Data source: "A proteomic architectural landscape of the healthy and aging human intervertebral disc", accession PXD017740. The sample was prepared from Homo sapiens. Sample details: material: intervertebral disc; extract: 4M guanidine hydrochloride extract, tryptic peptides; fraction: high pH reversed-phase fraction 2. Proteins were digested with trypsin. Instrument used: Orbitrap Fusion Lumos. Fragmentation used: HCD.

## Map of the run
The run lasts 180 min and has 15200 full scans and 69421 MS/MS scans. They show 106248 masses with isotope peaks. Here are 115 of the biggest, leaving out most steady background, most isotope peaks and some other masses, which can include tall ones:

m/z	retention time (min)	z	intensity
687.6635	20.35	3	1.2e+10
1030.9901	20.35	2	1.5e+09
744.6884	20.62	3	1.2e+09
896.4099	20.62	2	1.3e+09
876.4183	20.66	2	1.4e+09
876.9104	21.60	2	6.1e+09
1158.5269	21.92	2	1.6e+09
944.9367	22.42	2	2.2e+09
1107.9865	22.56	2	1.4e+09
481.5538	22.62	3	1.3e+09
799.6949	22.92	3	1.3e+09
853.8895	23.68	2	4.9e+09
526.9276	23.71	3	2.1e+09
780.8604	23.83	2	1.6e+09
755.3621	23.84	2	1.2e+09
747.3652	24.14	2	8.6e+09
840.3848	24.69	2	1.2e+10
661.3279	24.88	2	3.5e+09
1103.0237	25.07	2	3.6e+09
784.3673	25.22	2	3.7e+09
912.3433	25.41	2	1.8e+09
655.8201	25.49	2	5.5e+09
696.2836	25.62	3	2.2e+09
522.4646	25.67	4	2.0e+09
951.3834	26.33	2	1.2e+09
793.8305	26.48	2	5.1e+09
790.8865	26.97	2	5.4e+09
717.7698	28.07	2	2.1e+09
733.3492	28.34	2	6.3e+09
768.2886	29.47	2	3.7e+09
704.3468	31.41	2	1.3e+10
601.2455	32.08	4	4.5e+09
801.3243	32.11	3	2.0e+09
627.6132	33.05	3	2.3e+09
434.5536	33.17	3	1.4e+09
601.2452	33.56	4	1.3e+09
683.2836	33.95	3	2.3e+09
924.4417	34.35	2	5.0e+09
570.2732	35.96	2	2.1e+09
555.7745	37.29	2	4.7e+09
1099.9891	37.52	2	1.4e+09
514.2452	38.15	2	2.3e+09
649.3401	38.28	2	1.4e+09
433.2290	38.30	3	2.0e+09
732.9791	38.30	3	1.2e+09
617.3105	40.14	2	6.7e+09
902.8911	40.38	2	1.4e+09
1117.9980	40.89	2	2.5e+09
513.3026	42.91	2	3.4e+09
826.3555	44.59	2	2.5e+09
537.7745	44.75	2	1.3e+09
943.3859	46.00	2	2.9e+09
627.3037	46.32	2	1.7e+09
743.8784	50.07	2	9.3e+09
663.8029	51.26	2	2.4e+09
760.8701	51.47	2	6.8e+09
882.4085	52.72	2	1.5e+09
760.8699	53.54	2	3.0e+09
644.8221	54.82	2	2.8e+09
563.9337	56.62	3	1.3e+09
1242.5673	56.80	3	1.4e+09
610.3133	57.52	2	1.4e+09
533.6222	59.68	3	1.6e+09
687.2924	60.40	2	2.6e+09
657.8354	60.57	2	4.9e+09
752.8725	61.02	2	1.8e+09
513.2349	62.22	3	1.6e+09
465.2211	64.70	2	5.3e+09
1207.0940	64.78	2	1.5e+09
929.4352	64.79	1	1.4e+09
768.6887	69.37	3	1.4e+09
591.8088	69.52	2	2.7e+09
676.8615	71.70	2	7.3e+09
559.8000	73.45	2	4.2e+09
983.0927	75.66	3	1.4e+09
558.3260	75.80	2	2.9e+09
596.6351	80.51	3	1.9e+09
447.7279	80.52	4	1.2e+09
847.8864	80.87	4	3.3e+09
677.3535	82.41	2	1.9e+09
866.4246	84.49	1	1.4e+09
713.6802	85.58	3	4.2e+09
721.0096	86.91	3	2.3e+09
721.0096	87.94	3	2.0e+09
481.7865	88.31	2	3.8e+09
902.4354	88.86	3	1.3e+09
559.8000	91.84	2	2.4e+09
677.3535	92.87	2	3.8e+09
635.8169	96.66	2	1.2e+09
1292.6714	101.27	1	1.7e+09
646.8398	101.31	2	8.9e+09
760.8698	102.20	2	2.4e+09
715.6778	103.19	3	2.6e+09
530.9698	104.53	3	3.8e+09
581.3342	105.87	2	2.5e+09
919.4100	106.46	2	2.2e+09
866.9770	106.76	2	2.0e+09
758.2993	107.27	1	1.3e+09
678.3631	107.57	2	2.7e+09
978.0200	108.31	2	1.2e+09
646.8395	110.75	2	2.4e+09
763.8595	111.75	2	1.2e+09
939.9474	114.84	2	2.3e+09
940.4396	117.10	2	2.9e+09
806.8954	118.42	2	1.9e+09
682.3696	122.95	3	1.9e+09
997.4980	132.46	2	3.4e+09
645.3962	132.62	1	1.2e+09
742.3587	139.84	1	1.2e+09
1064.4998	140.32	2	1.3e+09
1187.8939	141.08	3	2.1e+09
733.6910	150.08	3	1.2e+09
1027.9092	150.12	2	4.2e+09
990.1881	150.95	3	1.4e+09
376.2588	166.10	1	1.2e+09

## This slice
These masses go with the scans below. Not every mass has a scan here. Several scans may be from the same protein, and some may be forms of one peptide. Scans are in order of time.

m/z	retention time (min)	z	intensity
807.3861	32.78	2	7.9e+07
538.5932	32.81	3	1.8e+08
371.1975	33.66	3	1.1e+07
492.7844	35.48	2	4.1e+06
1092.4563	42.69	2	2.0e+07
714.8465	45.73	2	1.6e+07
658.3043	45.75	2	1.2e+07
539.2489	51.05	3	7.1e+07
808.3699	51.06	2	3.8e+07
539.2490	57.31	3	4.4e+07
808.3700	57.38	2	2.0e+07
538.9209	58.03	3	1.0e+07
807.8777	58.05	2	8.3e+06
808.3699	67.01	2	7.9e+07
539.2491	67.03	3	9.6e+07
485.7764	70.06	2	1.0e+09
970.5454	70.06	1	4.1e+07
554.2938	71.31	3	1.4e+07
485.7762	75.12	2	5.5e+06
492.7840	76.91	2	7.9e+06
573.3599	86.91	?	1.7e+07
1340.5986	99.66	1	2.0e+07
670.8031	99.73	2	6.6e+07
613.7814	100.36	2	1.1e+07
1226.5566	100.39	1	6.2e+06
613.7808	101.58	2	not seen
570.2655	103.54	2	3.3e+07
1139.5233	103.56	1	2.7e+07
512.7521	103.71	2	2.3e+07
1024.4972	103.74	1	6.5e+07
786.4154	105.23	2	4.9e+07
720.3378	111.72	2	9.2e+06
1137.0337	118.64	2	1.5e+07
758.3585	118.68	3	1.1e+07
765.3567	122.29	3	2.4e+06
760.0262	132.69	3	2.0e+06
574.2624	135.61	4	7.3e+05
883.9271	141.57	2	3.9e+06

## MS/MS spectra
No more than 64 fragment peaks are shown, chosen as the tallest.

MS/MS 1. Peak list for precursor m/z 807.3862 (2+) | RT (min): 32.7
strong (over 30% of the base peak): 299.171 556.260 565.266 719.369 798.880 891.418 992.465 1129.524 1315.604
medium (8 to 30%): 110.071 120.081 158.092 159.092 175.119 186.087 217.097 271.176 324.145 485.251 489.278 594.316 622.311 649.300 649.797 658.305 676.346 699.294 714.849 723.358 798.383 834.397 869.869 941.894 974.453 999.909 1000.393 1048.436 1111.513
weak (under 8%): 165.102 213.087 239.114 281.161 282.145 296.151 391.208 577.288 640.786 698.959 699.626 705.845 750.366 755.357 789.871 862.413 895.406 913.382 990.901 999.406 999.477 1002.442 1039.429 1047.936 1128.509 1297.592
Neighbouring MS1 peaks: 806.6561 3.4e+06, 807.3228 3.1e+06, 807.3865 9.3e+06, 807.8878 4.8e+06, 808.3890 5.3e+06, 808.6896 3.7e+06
Possible peptides:
1) NALWHTGDTESQVR (confidence 99%)
Fragment ions: [(992.47, "y9"), (1129.52, "y10"), (299.17, "b3"), (891.42, "y8"), (565.27, "y10^2+"), (1315.60, "y11"), (798.88, "precursor-17^2+"), (719.37, "y6"), (556.26, "y10-18^2+"), (186.09, "b2"), (798.38, "precursor-18^2+"), (658.31, "y11^2+"), (649.80, "y11-17^2+"), (175.12, "y1"), (324.15, "int WH"), (485.25, "b4"), (649.30, "y11-18^2+"), (489.28, "y4"), (622.31, "b5"), (158.09, "a2"), (1111.51, "y10-18"), (714.85, "y12^2+"), (723.36, "b6"), (271.18, "a3"), (110.07, "immonium H"), (159.09, "immonium W"), (974.45, "y9-18"), (594.32, "a5"), (834.40, "y7"), (239.11, "int HT"), (282.15, "b3-17"), (750.37, "y13^2+"), (296.15, "int WH-28"), (705.85, "y12-18^2+"), (281.16, "b3-18"), (895.41, "b8"), (1297.59, "y11-18")]

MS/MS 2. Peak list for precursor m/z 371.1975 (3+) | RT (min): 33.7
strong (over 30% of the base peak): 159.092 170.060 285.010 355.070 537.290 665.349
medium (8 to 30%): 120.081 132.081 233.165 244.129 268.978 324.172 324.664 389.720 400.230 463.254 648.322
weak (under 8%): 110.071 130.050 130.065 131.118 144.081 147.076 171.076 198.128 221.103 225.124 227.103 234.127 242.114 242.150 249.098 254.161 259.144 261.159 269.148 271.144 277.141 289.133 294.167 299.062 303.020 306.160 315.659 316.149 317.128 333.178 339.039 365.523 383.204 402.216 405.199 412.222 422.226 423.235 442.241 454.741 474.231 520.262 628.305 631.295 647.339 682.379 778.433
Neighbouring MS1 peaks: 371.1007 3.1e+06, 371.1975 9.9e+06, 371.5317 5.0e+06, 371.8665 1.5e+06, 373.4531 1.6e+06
Possible peptides:
1) WFLQHRPQ (confidence 99%)
Fragment ions: [(537.29, "y4"), (665.35, "y5"), (159.09, "immonium W"), (120.08, "immonium F"), (233.17, "int FL-28"), (400.23, "y3"), (244.13, "y2"), (648.32, "y5-17"), (324.66, "y5-17^2+"), (463.25, "y7^2+"), (389.72, "y6^2+"), (294.17, "int HR"), (269.15, "y4^2+"), (110.07, "immonium H"), (778.43, "y6"), (147.08, "y1"), (520.26, "y4-17"), (261.16, "int FL"), (254.16, "int RP"), (383.20, "y3-17"), (227.10, "y2-17"), (365.52, "precursor-17^3+"), (242.15, "int LQ"), (422.23, "int QHR"), (306.16, "a2"), (333.18, "y5^2+"), (454.74, "y7-17^2+"), (130.05, "y1-17")]

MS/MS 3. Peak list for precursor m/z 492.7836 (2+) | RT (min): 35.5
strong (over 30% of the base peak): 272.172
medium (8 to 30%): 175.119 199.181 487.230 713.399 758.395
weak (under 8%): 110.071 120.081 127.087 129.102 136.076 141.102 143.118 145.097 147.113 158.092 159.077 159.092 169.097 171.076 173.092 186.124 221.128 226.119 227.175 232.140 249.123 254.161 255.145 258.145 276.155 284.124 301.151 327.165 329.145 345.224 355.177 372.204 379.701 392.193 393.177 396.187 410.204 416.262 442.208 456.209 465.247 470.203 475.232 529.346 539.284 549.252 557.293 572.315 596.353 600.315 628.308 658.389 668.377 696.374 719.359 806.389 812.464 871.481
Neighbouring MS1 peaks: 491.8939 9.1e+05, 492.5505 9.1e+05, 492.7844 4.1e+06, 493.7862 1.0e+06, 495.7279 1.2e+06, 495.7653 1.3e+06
Possible peptides:
1) LLWK[+57.0215]DPR (confidence 55%)
2) LLWKD[+57.0215]PR (confidence 15%)
Fragment ions under the best match: [(272.17, "y2"), (713.40, "b5"), (487.23, "int WK[+57.0215]D"), (758.40, "y5"), (175.12, "y1"), (199.18, "a2"), (159.09, "immonium W"), (301.15, "int K[+57.0215]D"), (600.32, "int LWK[+57.0215]D"), (255.15, "y2-17"), (572.32, "y4"), (372.20, "int WK[+57.0215]"), (227.18, "b2"), (254.16, "y2-18"), (871.48, "y6"), (696.37, "b5-17"), (379.70, "y5^2+"), (158.09, "y1-17")]

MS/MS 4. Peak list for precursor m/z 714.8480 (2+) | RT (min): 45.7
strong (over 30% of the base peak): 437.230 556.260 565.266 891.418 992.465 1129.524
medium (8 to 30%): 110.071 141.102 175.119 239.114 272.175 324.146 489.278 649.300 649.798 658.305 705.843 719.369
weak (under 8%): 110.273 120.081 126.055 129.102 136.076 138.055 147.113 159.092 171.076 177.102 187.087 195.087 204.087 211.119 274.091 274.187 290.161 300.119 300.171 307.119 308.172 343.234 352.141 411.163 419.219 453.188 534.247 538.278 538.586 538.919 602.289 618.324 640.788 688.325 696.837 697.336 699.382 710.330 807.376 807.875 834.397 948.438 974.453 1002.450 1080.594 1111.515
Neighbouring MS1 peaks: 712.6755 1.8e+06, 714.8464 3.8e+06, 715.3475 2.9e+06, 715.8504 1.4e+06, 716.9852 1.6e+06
Relative to scan 1, this peptide measures about 185.08 Da lighter. Recurring here: scan 1's y4, y6, y7, y8, y9, y10, y10^2+ and y11^2+. Shifted by that mass: that scan's b4 to 300.17 (b2 here), b5 to 437.23 (b3 here), b6 to 538.28 (b4 here), b8 to 710.33 (b6 here).
Possible peptides:
1) LWHTGDTESQVR (confidence 99%)
Fragment ions: [(565.27, "y10^2+"), (992.47, "y9"), (556.26, "y10-18^2+"), (891.42, "y8"), (437.23, "b3"), (1129.52, "y10"), (110.07, "immonium H"), (705.84, "precursor-18^2+"), (719.37, "y6"), (239.11, "int HT"), (658.31, "y11^2+"), (649.80, "y11-17^2+"), (272.18, "a2"), (324.15, "int WH"), (649.30, "y11-18^2+"), (489.28, "y4"), (175.12, "y1"), (834.40, "y7"), (974.45, "y9-18"), (538.28, "b4"), (300.17, "b2"), (1111.52, "y10-18"), (419.22, "b3-18"), (159.09, "immonium W"), (411.16, "int HTGD"), (618.32, "y5"), (710.33, "b6"), (274.19, "y2"), (211.12, "int HT-28")]

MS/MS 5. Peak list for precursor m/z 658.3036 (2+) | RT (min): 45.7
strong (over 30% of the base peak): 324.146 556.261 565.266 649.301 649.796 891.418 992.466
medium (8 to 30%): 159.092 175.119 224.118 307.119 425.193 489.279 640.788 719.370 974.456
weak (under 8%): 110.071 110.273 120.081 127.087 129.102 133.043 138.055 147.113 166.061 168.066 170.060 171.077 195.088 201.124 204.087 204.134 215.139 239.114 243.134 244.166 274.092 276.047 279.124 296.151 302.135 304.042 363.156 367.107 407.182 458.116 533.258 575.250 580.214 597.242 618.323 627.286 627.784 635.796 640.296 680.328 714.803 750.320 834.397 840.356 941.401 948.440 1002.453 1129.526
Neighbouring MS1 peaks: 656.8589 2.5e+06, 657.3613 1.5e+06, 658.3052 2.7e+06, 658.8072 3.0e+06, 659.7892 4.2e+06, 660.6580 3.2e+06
Against scan 4, the neutral mass is about 113.09 Da lighter. The two peak together, so the shorter may have broken off the longer in the ion source. Recurring here: that scan's y4, y5, y6, y7, y8, y9, y10 and y10^2+. Shifted by that mass: scan 4's b3 to 324.15 (b2 here), b4 to 425.19 (b3 here), b6 to 597.24 (b5 here).
Possible peptides:
1) WHTGDTESQVR (confidence 99%)
Fragment ions: [(992.47, "y9"), (324.15, "b2"), (649.80, "precursor-17^2+"), (891.42, "y8"), (556.26, "y10-18^2+"), (565.27, "y10^2+"), (649.30, "precursor-18^2+"), (719.37, "y6"), (974.46, "y9-18"), (159.09, "immonium W"), (489.28, "y4"), (175.12, "y1"), (425.19, "b3"), (296.15, "a2"), (110.07, "immonium H"), (239.11, "int HT"), (834.40, "y7"), (1129.53, "y10"), (618.32, "y5"), (407.18, "b3-18"), (597.24, "b5")]

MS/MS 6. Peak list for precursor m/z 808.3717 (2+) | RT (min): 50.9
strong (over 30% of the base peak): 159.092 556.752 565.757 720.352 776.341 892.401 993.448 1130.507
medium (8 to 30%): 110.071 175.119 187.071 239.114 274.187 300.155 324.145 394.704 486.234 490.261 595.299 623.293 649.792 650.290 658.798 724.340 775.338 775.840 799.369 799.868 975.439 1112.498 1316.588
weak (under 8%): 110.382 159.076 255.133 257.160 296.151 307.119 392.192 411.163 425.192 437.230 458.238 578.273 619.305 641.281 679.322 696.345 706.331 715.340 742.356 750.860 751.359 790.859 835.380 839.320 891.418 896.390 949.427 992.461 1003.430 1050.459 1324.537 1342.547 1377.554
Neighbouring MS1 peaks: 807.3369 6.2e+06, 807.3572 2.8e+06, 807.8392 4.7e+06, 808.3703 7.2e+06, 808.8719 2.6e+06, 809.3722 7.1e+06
Relative to scan 4, this peptide measures about 187.05 Da heavier. Recurring here: scan 4's y1 and y2. Moved by the same mass, divided by the ion's charge: that scan's y10 to 1316.59 (y11 here), y10^2+ to 658.80 (y11^2+ here).
Possible peptides:
1) N[+0.9840]ALWHTGDTESQ[+0.9840]VR (confidence 99%)
Fragment ions: [(993.45, "y9"), (1130.51, "y10"), (892.40, "y8"), (565.76, "y10^2+"), (159.09, "immonium W"), (556.75, "y10-18^2+"), (720.35, "y6"), (300.16, "b3"), (799.87, "precursor-18^2+ isotope"), (274.19, "y2"), (799.37, "precursor-18^2+"), (658.80, "y11^2+"), (324.15, "int WH"), (175.12, "y1"), (1316.59, "y11"), (110.07, "immonium H"), (623.29, "b5"), (650.29, "y11-17^2+"), (649.79, "y11-18^2+"), (187.07, "b2"), (724.34, "b6"), (1112.50, "y10-18"), (486.23, "b4"), (595.30, "a5"), (490.26, "y4"), (975.44, "y9-18"), (239.11, "int HT"), (715.34, "y12^2+"), (751.36, "y13^2+ isotope"), (750.86, "y13^2+"), (835.38, "y7"), (896.39, "b8"), (159.08, "a2"), (296.15, "int WH-28"), (706.33, "b6-18"), (1342.55, "b12"), (411.16, "int HTGD"), (619.31, "y5"), (425.19, "int WHT"), (1324.54, "b12-18"), (437.23, "int LWH"), (458.24, "a4"), (696.35, "a6"), (257.16, "y2-17")]

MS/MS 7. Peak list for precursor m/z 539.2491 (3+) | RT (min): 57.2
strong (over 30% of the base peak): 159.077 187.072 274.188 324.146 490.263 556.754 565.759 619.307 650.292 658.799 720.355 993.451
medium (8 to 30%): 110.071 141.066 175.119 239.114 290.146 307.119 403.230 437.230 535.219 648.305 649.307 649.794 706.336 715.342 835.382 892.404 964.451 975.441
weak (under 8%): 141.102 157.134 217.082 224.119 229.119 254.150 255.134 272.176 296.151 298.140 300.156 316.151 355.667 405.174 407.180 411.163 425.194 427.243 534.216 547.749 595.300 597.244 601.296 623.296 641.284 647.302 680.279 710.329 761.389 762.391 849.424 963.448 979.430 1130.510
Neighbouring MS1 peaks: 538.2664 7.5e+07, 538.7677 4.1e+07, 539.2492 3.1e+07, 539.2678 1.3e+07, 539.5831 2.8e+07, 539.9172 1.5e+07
The same neutral mass as scan 6, in a different charge state, but 6 min later. The peaks in common include that scan's y6, y7, y8, y9, y10, y10^2+, y11^2+ and y12^2+.
Possible peptides:
1) N[+0.9840]ALWHTGDTESQ[+0.9840]VR (confidence 98%)
Fragment ions: [(159.08, "a2"), (565.76, "y10^2+"), (490.26, "y4"), (187.07, "b2"), (324.15, "int WH"), (993.45, "y9"), (619.31, "y5"), (556.75, "y10-18^2+"), (274.19, "y2"), (650.29, "y11-17^2+"), (658.80, "y11^2+"), (720.36, "y6"), (715.34, "y12^2+"), (649.79, "y11-18^2+"), (892.40, "y8"), (175.12, "y1"), (437.23, "int LWH"), (706.34, "b6-18"), (110.07, "immonium H"), (239.11, "int HT"), (403.23, "y3"), (835.38, "y7"), (975.44, "y9-18"), (300.16, "b3"), (601.30, "y5-18"), (425.19, "int WHT"), (1130.51, "y10"), (411.16, "int HTGD"), (316.15, "int SQ[+0.9840]V"), (298.14, "int SQ[+0.9840]V-18"), (979.43, "b9-18"), (296.15, "int WH-28"), (595.30, "a5"), (229.12, "int Q[+0.9840]V"), (217.08, "int DT"), (623.30, "b5")]

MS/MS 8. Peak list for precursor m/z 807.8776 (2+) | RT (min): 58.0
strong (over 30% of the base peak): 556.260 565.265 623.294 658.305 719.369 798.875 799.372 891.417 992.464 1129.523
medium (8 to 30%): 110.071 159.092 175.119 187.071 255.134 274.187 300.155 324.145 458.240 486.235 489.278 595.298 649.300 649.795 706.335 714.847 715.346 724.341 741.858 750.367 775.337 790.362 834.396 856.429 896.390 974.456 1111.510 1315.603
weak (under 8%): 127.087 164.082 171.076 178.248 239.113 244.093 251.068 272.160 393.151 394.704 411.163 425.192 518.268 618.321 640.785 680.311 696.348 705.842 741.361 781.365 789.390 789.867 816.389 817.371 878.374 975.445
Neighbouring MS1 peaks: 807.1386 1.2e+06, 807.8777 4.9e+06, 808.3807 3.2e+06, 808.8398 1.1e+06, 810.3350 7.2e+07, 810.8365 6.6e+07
Relative to scan 7, the neutral mass is about 0.98 Da lighter. Recurring here: scan 7's b2, b3, b5, y1 and y2. Moved by the same mass: that scan's y4 to 489.28, y5 to 618.32, y6 to 719.37, y7 to 834.40, y8 to 891.42.
Possible peptides:
1) N[+0.9840]ALWHTGDTESQVR (confidence 99%)
Fragment ions: [(992.46, "y9"), (891.42, "y8"), (1129.52, "y10"), (799.37, "precursor-17^2+"), (719.37, "y6"), (798.88, "precursor-18^2+"), (556.26, "y10-18^2+"), (565.27, "y10^2+"), (623.29, "b5"), (658.31, "y11^2+"), (159.09, "immonium W"), (724.34, "b6"), (300.16, "b3"), (649.80, "y11-17^2+"), (649.30, "y11-18^2+"), (834.40, "y7"), (324.15, "int WH"), (175.12, "y1"), (750.37, "y13^2+"), (1111.51, "y10-18"), (489.28, "y4"), (595.30, "a5"), (486.24, "b4"), (110.07, "immonium H"), (706.34, "b6-18"), (896.39, "b8"), (974.46, "y9-18"), (715.35, "y12^2+ isotope"), (187.07, "b2"), (274.19, "y2"), (458.24, "a4"), (1315.60, "y11"), (714.85, "y12^2+"), (741.86, "y13-17^2+"), (239.11, "int HT"), (741.36, "y13-18^2+"), (975.45, "y9-17"), (781.37, "b7"), (705.84, "y12-18^2+"), (272.16, "a3"), (411.16, "int HTGD"), (425.19, "int WHT"), (878.37, "b8-18"), (618.32, "y5"), (696.35, "a6"), (817.37, "y7-17"), (816.39, "y7-18")]

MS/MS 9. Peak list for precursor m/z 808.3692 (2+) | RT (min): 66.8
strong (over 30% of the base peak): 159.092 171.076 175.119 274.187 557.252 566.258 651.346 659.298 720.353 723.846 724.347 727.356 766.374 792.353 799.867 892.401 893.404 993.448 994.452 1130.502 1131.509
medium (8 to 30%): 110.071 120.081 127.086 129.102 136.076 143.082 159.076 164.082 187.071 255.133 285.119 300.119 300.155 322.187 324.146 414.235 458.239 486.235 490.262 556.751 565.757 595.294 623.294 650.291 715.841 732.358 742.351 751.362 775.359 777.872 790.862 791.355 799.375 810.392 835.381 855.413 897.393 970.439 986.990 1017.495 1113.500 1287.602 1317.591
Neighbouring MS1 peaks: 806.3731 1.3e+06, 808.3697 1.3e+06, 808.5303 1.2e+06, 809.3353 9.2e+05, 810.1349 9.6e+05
The same neutral mass as scan 7, in a different charge state, but 10 min later. The peaks in common include scan 7's y2, y4, y6, y7, y8, y9, y10 and y10^2+.
Possible peptides:
1) N[+0.9840]ALWHTGDTESQ[+0.9840]VR (confidence 95%)
Fragment ions: [(994.45, "y9 isotope"), (993.45, "y9"), (720.35, "y6"), (893.40, "y8 isotope"), (175.12, "y1"), (892.40, "y8"), (724.35, "b6"), (1130.50, "y10"), (159.09, "immonium W"), (274.19, "y2"), (300.16, "b3"), (565.76, "y10^2+"), (623.29, "b5"), (324.15, "int WH"), (110.07, "immonium H"), (835.38, "y7"), (556.75, "y10-18^2+"), (490.26, "y4"), (187.07, "b2"), (486.24, "b4"), (458.24, "a4"), (159.08, "a2"), (742.35, "y13-17^2+")]

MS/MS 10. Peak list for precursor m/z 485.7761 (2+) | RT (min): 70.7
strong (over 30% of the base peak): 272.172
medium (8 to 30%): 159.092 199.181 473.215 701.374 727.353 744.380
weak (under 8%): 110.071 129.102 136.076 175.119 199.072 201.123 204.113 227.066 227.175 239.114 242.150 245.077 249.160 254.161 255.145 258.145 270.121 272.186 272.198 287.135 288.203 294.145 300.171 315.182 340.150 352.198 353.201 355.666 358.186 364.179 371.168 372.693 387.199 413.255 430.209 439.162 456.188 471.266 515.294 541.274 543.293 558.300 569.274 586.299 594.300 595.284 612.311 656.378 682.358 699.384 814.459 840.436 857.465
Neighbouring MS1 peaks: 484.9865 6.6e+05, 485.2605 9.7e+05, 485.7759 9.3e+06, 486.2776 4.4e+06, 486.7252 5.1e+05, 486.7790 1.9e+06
Possible peptides:
1) LLWK[+43.0058]DPR (confidence 85%)
Fragment ions: [(272.17, "y2"), (199.18, "a2"), (744.38, "y5"), (159.09, "immonium W"), (473.22, "int WK[+43.0058]D"), (727.35, "y5-17"), (558.30, "y4"), (227.18, "b2"), (175.12, "y1"), (857.47, "y6"), (255.15, "y2-17"), (364.18, "y5-17^2+"), (372.69, "y5^2+"), (413.26, "b3"), (541.27, "y4-17"), (358.19, "int WK[+43.0058]"), (840.44, "y6-17"), (586.30, "int LWK[+43.0058]D"), (300.17, "int LW"), (387.20, "y3"), (254.16, "y2-18"), (682.36, "b5-17"), (699.38, "b5"), (287.14, "int K[+43.0058]D")]

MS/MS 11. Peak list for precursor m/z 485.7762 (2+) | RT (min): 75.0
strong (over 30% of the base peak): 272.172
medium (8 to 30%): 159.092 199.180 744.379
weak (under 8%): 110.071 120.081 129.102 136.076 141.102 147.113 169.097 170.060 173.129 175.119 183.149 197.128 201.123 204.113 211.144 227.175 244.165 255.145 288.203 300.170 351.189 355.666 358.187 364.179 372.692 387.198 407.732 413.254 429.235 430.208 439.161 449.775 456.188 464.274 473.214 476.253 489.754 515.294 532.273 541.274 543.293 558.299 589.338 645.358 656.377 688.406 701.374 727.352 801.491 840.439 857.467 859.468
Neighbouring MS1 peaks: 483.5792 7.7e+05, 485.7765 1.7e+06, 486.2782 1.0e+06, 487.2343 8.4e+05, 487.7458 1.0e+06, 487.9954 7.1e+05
The same precursor as scan 10, but 4 min later. The peaks in common include scan 10's b3, y1, y2, y3, y4, y5, y5^2+ and y6.
Possible peptides:
1) LLWK[+43.0058]DPR (confidence 90%)
Fragment ions: [(272.17, "y2"), (199.18, "a2"), (159.09, "immonium W"), (744.38, "y5"), (227.18, "b2"), (727.35, "y5-17"), (175.12, "y1"), (387.20, "y3"), (372.69, "y5^2+"), (364.18, "y5-17^2+"), (558.30, "y4"), (473.21, "int WK[+43.0058]D"), (541.27, "y4-17"), (255.15, "y2-17"), (857.47, "y6"), (300.17, "int LW"), (429.24, "y6^2+"), (840.44, "y6-17"), (413.25, "b3"), (358.19, "int WK[+43.0058]")]

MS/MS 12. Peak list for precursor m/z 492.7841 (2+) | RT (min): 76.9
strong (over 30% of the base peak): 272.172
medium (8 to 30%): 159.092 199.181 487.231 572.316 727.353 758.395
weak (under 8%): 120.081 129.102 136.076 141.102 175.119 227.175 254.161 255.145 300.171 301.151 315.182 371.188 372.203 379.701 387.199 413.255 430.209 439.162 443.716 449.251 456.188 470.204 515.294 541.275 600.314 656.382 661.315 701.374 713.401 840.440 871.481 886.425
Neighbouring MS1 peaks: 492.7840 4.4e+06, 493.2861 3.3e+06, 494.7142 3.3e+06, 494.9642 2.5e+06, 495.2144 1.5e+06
Compared with scan 11, the neutral mass is about 14.02 Da heavier. Recurring here: that scan's b2, b3, y1, y2 and y3. Moved by the same mass, divided by the ion's charge: that scan's y4 to 572.32, y5 to 758.40, y5^2+ to 379.70, y6 to 871.48.
Possible peptides:
1) LLWK[+57.0215]DPR (confidence 75%)
Fragment ions: [(272.17, "y2"), (758.40, "y5"), (199.18, "a2"), (487.23, "int WK[+57.0215]D"), (159.09, "immonium W"), (572.32, "y4"), (227.18, "b2"), (175.12, "y1"), (301.15, "int K[+57.0215]D"), (871.48, "y6"), (600.31, "int LWK[+57.0215]D"), (372.20, "int WK[+57.0215]"), (379.70, "y5^2+"), (713.40, "b5"), (255.15, "y2-17"), (413.26, "b3"), (387.20, "y3"), (254.16, "y2-18"), (300.17, "int LW"), (371.19, "y5-17^2+")]

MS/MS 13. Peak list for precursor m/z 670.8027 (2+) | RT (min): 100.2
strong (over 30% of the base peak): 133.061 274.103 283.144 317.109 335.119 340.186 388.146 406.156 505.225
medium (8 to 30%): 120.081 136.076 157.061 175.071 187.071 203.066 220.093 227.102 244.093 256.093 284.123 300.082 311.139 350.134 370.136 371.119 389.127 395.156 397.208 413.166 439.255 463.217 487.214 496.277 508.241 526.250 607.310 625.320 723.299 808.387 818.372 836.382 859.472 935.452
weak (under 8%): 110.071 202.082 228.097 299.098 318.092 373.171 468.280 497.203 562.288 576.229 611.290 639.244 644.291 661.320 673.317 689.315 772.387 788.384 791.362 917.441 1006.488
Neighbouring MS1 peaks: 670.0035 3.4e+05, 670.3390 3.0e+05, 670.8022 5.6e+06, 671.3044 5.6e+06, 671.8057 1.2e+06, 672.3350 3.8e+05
Possible peptides:
1) FYEGPELVADSN (confidence 99%)
Fragment ions: [(133.06, "y1"), (406.16, "y4"), (335.12, "y3"), (317.11, "y3-18"), (283.14, "a2"), (274.10, "int ADS"), (388.15, "y4-18"), (340.19, "int PEL"), (505.23, "y5"), (836.38, "b7"), (220.09, "y2"), (203.07, "y2-17"), (136.08, "immonium Y"), (120.08, "immonium F"), (227.10, "int PE"), (284.12, "int EGP"), (311.14, "b2"), (625.32, "int PELVAD"), (935.45, "b8"), (808.39, "a7"), (350.13, "int YEG"), (397.21, "int GPEL"), (723.30, "b6"), (439.26, "int PELV"), (187.07, "int EG"), (256.09, "int ADS-18"), (413.17, "int EGPE"), (389.13, "y4-17"), (818.37, "b7-18"), (487.21, "y5-18"), (373.17, "int VADS"), (917.44, "b8-18"), (497.20, "b4"), (318.09, "y3-17"), (202.08, "y2-18"), (1006.49, "b9")]

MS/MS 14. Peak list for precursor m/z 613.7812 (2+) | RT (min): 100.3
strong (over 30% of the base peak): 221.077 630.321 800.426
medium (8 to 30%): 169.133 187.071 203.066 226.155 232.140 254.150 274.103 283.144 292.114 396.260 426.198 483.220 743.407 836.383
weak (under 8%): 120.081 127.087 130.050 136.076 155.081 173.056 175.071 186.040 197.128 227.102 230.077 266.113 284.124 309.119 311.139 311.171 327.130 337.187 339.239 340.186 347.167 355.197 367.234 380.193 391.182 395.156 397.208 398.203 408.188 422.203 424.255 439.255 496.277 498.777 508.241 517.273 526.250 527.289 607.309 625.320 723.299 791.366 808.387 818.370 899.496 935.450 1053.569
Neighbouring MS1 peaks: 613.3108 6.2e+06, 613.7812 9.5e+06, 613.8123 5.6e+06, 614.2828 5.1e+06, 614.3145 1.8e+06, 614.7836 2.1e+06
Against scan 13, the neutral mass is about 114.04 Da lighter. The peaks in common include that scan's b2, b6, b7 and b8. Shifted by that mass: scan 13's y3 to 221.08 (y2 here), y4 to 292.11 (y3 here), y5 to 391.18 (y4 here).
Possible peptides:
1) FYEGPELVADS (confidence 99%)
Fragment ions: [(221.08, "y2"), (292.11, "y3"), (203.07, "y2-18"), (283.14, "a2"), (836.38, "b7"), (274.10, "y3-18"), (340.19, "int PEL"), (723.30, "b6"), (284.12, "int EGP"), (311.14, "b2"), (136.08, "immonium Y"), (120.08, "immonium F"), (808.39, "a7"), (397.21, "int GPEL"), (391.18, "y4"), (266.11, "int EGP-18"), (625.32, "int PELVAD"), (935.45, "b8"), (818.37, "b7-18"), (439.26, "int PELV")]

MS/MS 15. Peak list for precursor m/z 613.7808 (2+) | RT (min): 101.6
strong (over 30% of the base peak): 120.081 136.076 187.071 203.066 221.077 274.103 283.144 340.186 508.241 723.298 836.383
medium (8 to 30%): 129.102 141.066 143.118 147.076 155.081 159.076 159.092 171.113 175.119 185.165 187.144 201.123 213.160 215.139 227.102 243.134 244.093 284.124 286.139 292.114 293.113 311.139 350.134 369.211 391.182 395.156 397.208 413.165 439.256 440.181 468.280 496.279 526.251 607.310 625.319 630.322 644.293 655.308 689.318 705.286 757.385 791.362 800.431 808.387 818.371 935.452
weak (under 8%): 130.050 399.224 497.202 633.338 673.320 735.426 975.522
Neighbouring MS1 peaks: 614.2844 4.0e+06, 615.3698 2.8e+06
The same precursor as scan 14. Recurring here: scan 14's b2, b6, b7, b8, y2, y3 and y4.
Possible peptides:
1) FYEGPELVADS (confidence 99%)
Fragment ions: [(221.08, "y2"), (836.38, "b7"), (187.07, "int EG"), (283.14, "a2"), (203.07, "y2-18"), (274.10, "y3-18"), (120.08, "immonium F"), (723.30, "b6"), (136.08, "immonium Y"), (340.19, "int PEL"), (227.10, "int PE"), (311.14, "b2"), (292.11, "y3"), (286.14, "int VAD"), (397.21, "int GPEL"), (808.39, "a7"), (159.08, "int EG-28"), (284.12, "int EGP"), (935.45, "b8"), (818.37, "b7-18"), (625.32, "int PELVAD"), (171.11, "int VA"), (243.13, "int EL"), (413.17, "int EGPE"), (391.18, "y4"), (143.12, "int VA-28"), (215.14, "int EL-28"), (439.26, "int PELV"), (213.16, "int LV"), (350.13, "int YEG"), (185.17, "int LV-28"), (705.29, "b6-18"), (440.18, "b3"), (155.08, "int GP"), (293.11, "int YE"), (497.20, "b4"), (399.22, "int LVAD")]

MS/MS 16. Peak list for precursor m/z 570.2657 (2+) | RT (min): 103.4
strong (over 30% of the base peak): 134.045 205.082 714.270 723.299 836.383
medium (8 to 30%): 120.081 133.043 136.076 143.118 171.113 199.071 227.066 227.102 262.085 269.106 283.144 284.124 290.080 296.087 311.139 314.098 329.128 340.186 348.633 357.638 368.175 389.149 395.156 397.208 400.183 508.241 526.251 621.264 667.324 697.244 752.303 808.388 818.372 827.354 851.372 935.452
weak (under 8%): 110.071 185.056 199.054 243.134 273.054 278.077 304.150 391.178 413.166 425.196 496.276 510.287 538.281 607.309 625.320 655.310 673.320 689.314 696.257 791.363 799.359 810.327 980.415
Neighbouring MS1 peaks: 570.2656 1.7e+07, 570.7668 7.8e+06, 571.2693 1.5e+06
Compared with scan 15, this peptide measures about 87.03 Da lighter. The peaks in common include that scan's b2, b6, b7 and b8. Moved by the same mass: scan 15's y2 to 134.05 (y1 here), y3 to 205.08 (y2 here), y4 to 304.15 (y3 here).
Possible peptides:
1) FYEGPELVAD (confidence 99%)
Fragment ions: [(205.08, "y2"), (836.38, "b7"), (134.05, "y1"), (723.30, "b6"), (283.14, "a2"), (340.19, "int PEL"), (808.39, "a7"), (284.12, "int EGP"), (818.37, "b7-18"), (397.21, "int GPEL"), (136.08, "immonium Y"), (935.45, "b8"), (311.14, "b2"), (120.08, "immonium F"), (625.32, "y6-18"), (413.17, "int EGPE"), (304.15, "y3")]

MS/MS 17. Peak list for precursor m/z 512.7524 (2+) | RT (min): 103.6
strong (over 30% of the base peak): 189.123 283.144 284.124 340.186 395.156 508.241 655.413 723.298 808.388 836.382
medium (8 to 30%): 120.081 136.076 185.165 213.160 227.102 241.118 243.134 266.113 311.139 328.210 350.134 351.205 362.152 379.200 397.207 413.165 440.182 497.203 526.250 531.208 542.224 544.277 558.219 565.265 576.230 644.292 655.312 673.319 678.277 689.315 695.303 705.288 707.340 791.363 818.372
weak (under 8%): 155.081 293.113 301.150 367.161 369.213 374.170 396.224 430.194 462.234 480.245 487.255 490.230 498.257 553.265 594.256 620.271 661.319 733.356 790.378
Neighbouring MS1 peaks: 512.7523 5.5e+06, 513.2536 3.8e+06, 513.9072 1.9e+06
Relative to scan 16, this peptide measures about 115.03 Da lighter. Recurring here: scan 16's b2, b6 and b7. Moved by the same mass: that scan's y3 to 189.12 (y2 here).
Possible peptides:
1) FYEGPELVA (confidence 99%)
Fragment ions: [(723.30, "b6"), (836.38, "b7"), (189.12, "y2"), (340.19, "int PEL"), (283.14, "a2"), (808.39, "a7"), (284.12, "int EGP"), (818.37, "b7-18"), (311.14, "b2"), (705.29, "b6-18"), (120.08, "immonium F"), (413.17, "int EGPE"), (397.21, "int GPEL"), (497.20, "b4"), (695.30, "a6"), (136.08, "immonium Y"), (350.13, "int YEG"), (440.18, "b3"), (266.11, "int EGP-18"), (594.26, "b5")]

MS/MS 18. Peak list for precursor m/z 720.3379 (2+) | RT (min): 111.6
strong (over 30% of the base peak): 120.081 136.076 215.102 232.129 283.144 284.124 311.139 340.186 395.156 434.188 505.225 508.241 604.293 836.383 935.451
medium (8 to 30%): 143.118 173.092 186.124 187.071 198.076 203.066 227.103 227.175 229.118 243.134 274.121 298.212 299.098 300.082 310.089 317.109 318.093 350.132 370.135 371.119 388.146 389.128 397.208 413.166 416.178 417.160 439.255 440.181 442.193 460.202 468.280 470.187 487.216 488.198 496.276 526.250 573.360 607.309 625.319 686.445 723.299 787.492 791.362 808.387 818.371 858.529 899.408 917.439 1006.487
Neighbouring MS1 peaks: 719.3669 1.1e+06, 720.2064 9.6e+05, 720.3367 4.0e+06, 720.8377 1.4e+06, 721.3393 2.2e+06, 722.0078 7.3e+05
Compared with scan 13, the neutral mass is about 99.07 Da heavier. Recurring here: scan 13's b2, b6, b7, b8 and b9. Shifted by that mass: that scan's y1 to 232.13 (y2 here), y3 to 434.19 (y4 here), y4 to 505.23 (y5 here), y5 to 604.29 (y6 here).
Possible peptides:
1) FYEGPELVADSNV (confidence 99%)
Fragment ions: [(505.23, "y5"), (283.14, "a2"), (232.13, "y2"), (836.38, "b7"), (935.45, "b8"), (340.19, "int PEL"), (120.08, "immonium F"), (136.08, "immonium Y"), (311.14, "b2"), (215.10, "y2-17"), (434.19, "y4"), (604.29, "y6"), (284.12, "int EGP"), (388.15, "int ADSN"), (488.20, "y5-17"), (227.10, "int PE"), (317.11, "int DSN"), (299.10, "int DSN-18"), (397.21, "int GPEL"), (625.32, "int PELVAD"), (808.39, "a7"), (487.22, "y5-18"), (723.30, "b6"), (417.16, "y4-17"), (818.37, "b7-18"), (439.26, "int PELV"), (1006.49, "b9"), (203.07, "int DS"), (416.18, "y4-18"), (243.13, "int EL"), (917.44, "b8-18"), (440.18, "b3"), (187.07, "int EG"), (413.17, "int EGPE"), (350.13, "int YEG")]

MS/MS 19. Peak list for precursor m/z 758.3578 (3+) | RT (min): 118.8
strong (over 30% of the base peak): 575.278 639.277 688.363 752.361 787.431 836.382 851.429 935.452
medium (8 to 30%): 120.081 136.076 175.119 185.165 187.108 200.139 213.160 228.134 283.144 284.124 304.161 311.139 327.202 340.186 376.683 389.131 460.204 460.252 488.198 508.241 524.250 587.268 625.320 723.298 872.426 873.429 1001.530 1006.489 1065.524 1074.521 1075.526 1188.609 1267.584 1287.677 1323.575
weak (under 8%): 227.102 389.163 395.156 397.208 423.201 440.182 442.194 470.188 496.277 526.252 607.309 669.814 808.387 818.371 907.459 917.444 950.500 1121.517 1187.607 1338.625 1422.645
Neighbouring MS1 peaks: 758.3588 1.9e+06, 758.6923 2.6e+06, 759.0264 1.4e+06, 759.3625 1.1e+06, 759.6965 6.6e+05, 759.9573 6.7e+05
Relative to scan 18, the neutral mass is about 833.39 Da heavier. The peaks in common include that scan's b2, b3, b6, b7, b8 and b9. Moved by the same mass: that scan's y2 to 1065.52 (y9 here), y4 to 1267.58 (y11 here), y5 to 1338.63 (y12 here).
Possible peptides:
1) FYEGPELVADSN[+0.9840]VVLDTTM[+15.9949]R (confidence 99%)
Fragment ions: [(752.36, "y6"), (639.28, "y5"), (851.43, "y7"), (688.36, "y6-64"), (787.43, "y7-64"), (575.28, "y5-64"), (935.45, "b8"), (836.38, "b7"), (524.25, "y4"), (283.14, "a2"), (460.25, "y4-64"), (120.08, "immonium F"), (185.17, "int LV-28"), (1065.52, "y9"), (311.14, "b2"), (376.68, "y6^2+"), (136.08, "immonium Y"), (340.19, "int PEL"), (1006.49, "b9"), (723.30, "b6"), (625.32, "int PELVAD"), (1323.58, "b12"), (175.12, "y1"), (389.13, "int ADSN[+0.9840]"), (284.12, "int EGP"), (1267.58, "y11"), (1001.53, "y9-64"), (213.16, "int LV"), (808.39, "a7"), (423.20, "y3"), (950.50, "y8"), (1338.63, "y12"), (227.10, "int PE"), (1422.65, "b13"), (397.21, "int GPEL"), (917.44, "y17^2+"), (669.81, "y12^2+"), (907.46, "a8"), (440.18, "b3"), (818.37, "b7-18"), (1121.52, "b10")]

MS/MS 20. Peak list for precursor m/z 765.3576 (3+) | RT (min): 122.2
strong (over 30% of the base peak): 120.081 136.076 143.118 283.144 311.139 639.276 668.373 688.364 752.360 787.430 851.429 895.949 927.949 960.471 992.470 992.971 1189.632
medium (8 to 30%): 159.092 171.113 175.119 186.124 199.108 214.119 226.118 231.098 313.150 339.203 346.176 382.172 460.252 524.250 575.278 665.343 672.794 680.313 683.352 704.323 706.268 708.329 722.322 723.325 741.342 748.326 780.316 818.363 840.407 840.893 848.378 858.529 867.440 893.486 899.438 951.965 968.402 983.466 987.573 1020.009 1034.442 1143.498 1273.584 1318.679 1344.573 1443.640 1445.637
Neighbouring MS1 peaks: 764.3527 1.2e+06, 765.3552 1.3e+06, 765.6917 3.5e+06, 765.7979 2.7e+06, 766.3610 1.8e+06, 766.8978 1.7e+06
Relative to scan 19, this peptide measures about 21.00 Da heavier. The peaks in common include that scan's b2, y1, y4, y5, y6 and y7. Shifted by that mass, divided by the ion's charge: scan 19's b12 to 1344.57, b13 to 1443.64, y12^2+ to 680.31, y17^2+ to 927.95.
Possible peptides:
1) FYEGPELVADSNVVLDTTM[+15.9949]R + a sodium ion in place of a proton (+21.982 Da) (site open) (confidence 90%)
Fragment ions: [(283.14, "a2"), (752.36, "y6"), (120.08, "immonium F"), (136.08, "immonium Y"), (992.97, "y18^2+ isotope"), (851.43, "y7"), (639.28, "y5"), (960.47, "y18-64^2+"), (688.36, "y6-64"), (992.47, "y18^2+"), (895.95, "y17-64^2+"), (927.95, "y17^2+"), (143.12, "int VA-28"), (311.14, "b2"), (787.43, "y7-64"), (524.25, "y4"), (1344.57, "b12"), (575.28, "y5-64"), (899.44, "y16^2+"), (171.11, "int VA"), (460.25, "y4-64"), (214.12, "int NV"), (867.44, "y16-64^2+"), (175.12, "y1"), (1143.50, "b10"), (983.47, "y18-18^2+"), (186.12, "int NV-28"), (680.31, "y12^2+"), (1443.64, "b13")]

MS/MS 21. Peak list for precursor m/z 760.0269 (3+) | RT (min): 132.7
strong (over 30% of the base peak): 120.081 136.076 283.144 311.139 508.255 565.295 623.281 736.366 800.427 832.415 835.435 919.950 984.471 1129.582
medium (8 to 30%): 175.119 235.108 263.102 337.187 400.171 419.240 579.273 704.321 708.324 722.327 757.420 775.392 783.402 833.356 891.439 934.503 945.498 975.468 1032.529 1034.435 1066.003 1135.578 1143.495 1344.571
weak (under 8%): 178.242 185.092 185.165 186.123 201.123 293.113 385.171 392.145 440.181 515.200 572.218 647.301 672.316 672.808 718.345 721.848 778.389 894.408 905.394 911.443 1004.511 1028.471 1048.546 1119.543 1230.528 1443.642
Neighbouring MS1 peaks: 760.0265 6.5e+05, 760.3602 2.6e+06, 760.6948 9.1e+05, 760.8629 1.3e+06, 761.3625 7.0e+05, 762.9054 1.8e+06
Possible peptides: unidentified

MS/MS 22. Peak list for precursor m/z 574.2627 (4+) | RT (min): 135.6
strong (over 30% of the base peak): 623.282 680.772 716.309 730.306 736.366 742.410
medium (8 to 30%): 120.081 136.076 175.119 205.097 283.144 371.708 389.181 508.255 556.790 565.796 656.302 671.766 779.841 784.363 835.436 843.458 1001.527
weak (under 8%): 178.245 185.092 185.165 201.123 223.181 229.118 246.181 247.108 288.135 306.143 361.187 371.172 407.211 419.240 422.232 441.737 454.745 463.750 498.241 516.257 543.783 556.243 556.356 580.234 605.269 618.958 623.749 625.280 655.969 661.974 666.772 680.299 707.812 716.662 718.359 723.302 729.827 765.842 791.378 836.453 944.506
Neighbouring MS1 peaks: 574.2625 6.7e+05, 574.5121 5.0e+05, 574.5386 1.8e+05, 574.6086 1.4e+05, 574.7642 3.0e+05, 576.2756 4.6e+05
Possible peptides:
1) FYEGPELVADSNVVLDTTMR plus a calcium ion in place of two protons (+37.947 Da), site not determined (confidence 40%)
Fragment ions: [(736.37, "y6"), (623.28, "y5"), (120.08, "immonium F"), (508.26, "y4"), (283.14, "a2"), (136.08, "immonium Y"), (835.44, "y7"), (175.12, "y1"), (718.36, "y6-18"), (729.83, "y13^2+"), (407.21, "y3"), (680.30, "y12^2+"), (605.27, "y5-18"), (723.30, "b6")]

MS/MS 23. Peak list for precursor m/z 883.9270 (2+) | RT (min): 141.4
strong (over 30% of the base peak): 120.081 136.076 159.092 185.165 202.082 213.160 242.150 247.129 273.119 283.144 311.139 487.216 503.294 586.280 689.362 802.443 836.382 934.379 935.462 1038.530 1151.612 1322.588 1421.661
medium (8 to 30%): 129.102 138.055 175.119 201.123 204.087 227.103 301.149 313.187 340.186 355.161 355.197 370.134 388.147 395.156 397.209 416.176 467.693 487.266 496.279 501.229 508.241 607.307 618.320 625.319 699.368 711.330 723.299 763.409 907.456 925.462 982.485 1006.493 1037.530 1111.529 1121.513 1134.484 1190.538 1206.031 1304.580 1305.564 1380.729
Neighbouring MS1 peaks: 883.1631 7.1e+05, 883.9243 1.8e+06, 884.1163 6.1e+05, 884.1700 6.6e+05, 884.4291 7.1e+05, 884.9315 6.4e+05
Relative to scan 18, this peptide measures about 327.18 Da heavier. Recurring here: that scan's b2, b6, b7 and b9.
Possible peptides:
1) FYEGPELVADSNVVLD (confidence 99%)
Fragment ions: [(247.13, "y2"), (1322.59, "b12"), (283.14, "a2"), (836.38, "b7"), (136.08, "immonium Y"), (1421.66, "b13"), (311.14, "b2"), (120.08, "immonium F"), (1006.49, "b9"), (313.19, "int NVV"), (1304.58, "b12-18"), (625.32, "int PELVAD"), (416.18, "int DSNV"), (340.19, "int PEL"), (1121.51, "b10"), (723.30, "b6"), (301.15, "int SNV"), (388.15, "int ADSN"), (1190.54, "b11-18"), (397.21, "int GPEL"), (1305.56, "b12-17")]

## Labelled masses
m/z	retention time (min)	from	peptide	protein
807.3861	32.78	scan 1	NALWHTGDTESQVR	COMP
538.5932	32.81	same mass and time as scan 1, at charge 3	NALWHTGDTESQVR	COMP
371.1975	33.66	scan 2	WFLQHRPQ	COMP (or a close relative)
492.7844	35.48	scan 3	LLWK[+57.0215]DPR (uncertain)	COMP, if the peptide is right
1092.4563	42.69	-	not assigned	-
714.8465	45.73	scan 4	LWHTGDTESQVR	COMP
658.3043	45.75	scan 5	WHTGDTESQVR	COMP
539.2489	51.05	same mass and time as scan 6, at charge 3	N[+0.9840]ALWHTGDTESQ[+0.9840]VR	COMP
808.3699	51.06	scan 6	N[+0.9840]ALWHTGDTESQ[+0.9840]VR	COMP
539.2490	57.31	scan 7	N[+0.9840]ALWHTGDTESQ[+0.9840]VR	COMP
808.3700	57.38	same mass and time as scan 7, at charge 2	N[+0.9840]ALWHTGDTESQ[+0.9840]VR	COMP
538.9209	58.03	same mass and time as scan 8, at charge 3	N[+0.9840]ALWHTGDTESQVR	COMP
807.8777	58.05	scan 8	N[+0.9840]ALWHTGDTESQVR	COMP
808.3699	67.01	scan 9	N[+0.9840]ALWHTGDTESQ[+0.9840]VR	COMP
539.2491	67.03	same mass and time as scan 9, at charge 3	N[+0.9840]ALWHTGDTESQ[+0.9840]VR	COMP
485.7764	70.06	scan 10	LLWK[+43.0058]DPR	COMP
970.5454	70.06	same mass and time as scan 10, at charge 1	LLWK[+43.0058]DPR	COMP
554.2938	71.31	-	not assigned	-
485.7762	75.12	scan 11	LLWK[+43.0058]DPR	COMP
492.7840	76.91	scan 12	LLWK[+57.0215]DPR (uncertain)	COMP, if the peptide is right
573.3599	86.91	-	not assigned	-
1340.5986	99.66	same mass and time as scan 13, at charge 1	FYEGPELVADSN	COMP
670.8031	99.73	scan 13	FYEGPELVADSN	COMP
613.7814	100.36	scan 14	FYEGPELVADS	COMP
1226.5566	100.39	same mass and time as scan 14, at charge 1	FYEGPELVADS	COMP
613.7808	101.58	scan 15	FYEGPELVADS	COMP
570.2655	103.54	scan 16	FYEGPELVAD	COMP
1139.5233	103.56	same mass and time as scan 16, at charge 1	FYEGPELVAD	COMP
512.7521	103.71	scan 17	FYEGPELVA	COMP
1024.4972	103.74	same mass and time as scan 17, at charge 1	FYEGPELVA	COMP
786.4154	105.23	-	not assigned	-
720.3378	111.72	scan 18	FYEGPELVADSNV	COMP
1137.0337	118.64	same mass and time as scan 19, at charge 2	FYEGPELVADSN[+0.9840]VVLDTTM[+15.9949]R	COMP
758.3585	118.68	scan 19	FYEGPELVADSN[+0.9840]VVLDTTM[+15.9949]R	COMP
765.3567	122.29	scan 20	FYEGPELVADSNVVLDTTM[+15.9949]R, carrying a sodium ion in place of a proton (+21.982 Da) at an undetermined site	COMP
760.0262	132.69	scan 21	not assigned	-
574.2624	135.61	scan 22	FYEGPELVADSNVVLDTTMR + a calcium ion in place of two protons (+37.947 Da) (site open) (only a guess)	COMP, if the peptide is right
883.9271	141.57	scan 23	FYEGPELVADSNVVLD	COMP

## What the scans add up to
- Scans 1, 2, 4, 5, 6, 7, 8, 9, 10, 11, 13, 14, 15, 16, 17, 18, 19, 20 and 23: 12 peptides of Cartilage oligomeric matrix protein (COMP, P49747). These scans cover residues 652-672, 684-691 and 699-718 of its 757 residues. 1 of the peptides could also come from a close relative. Scans 3, 12 and 22 may belong here too.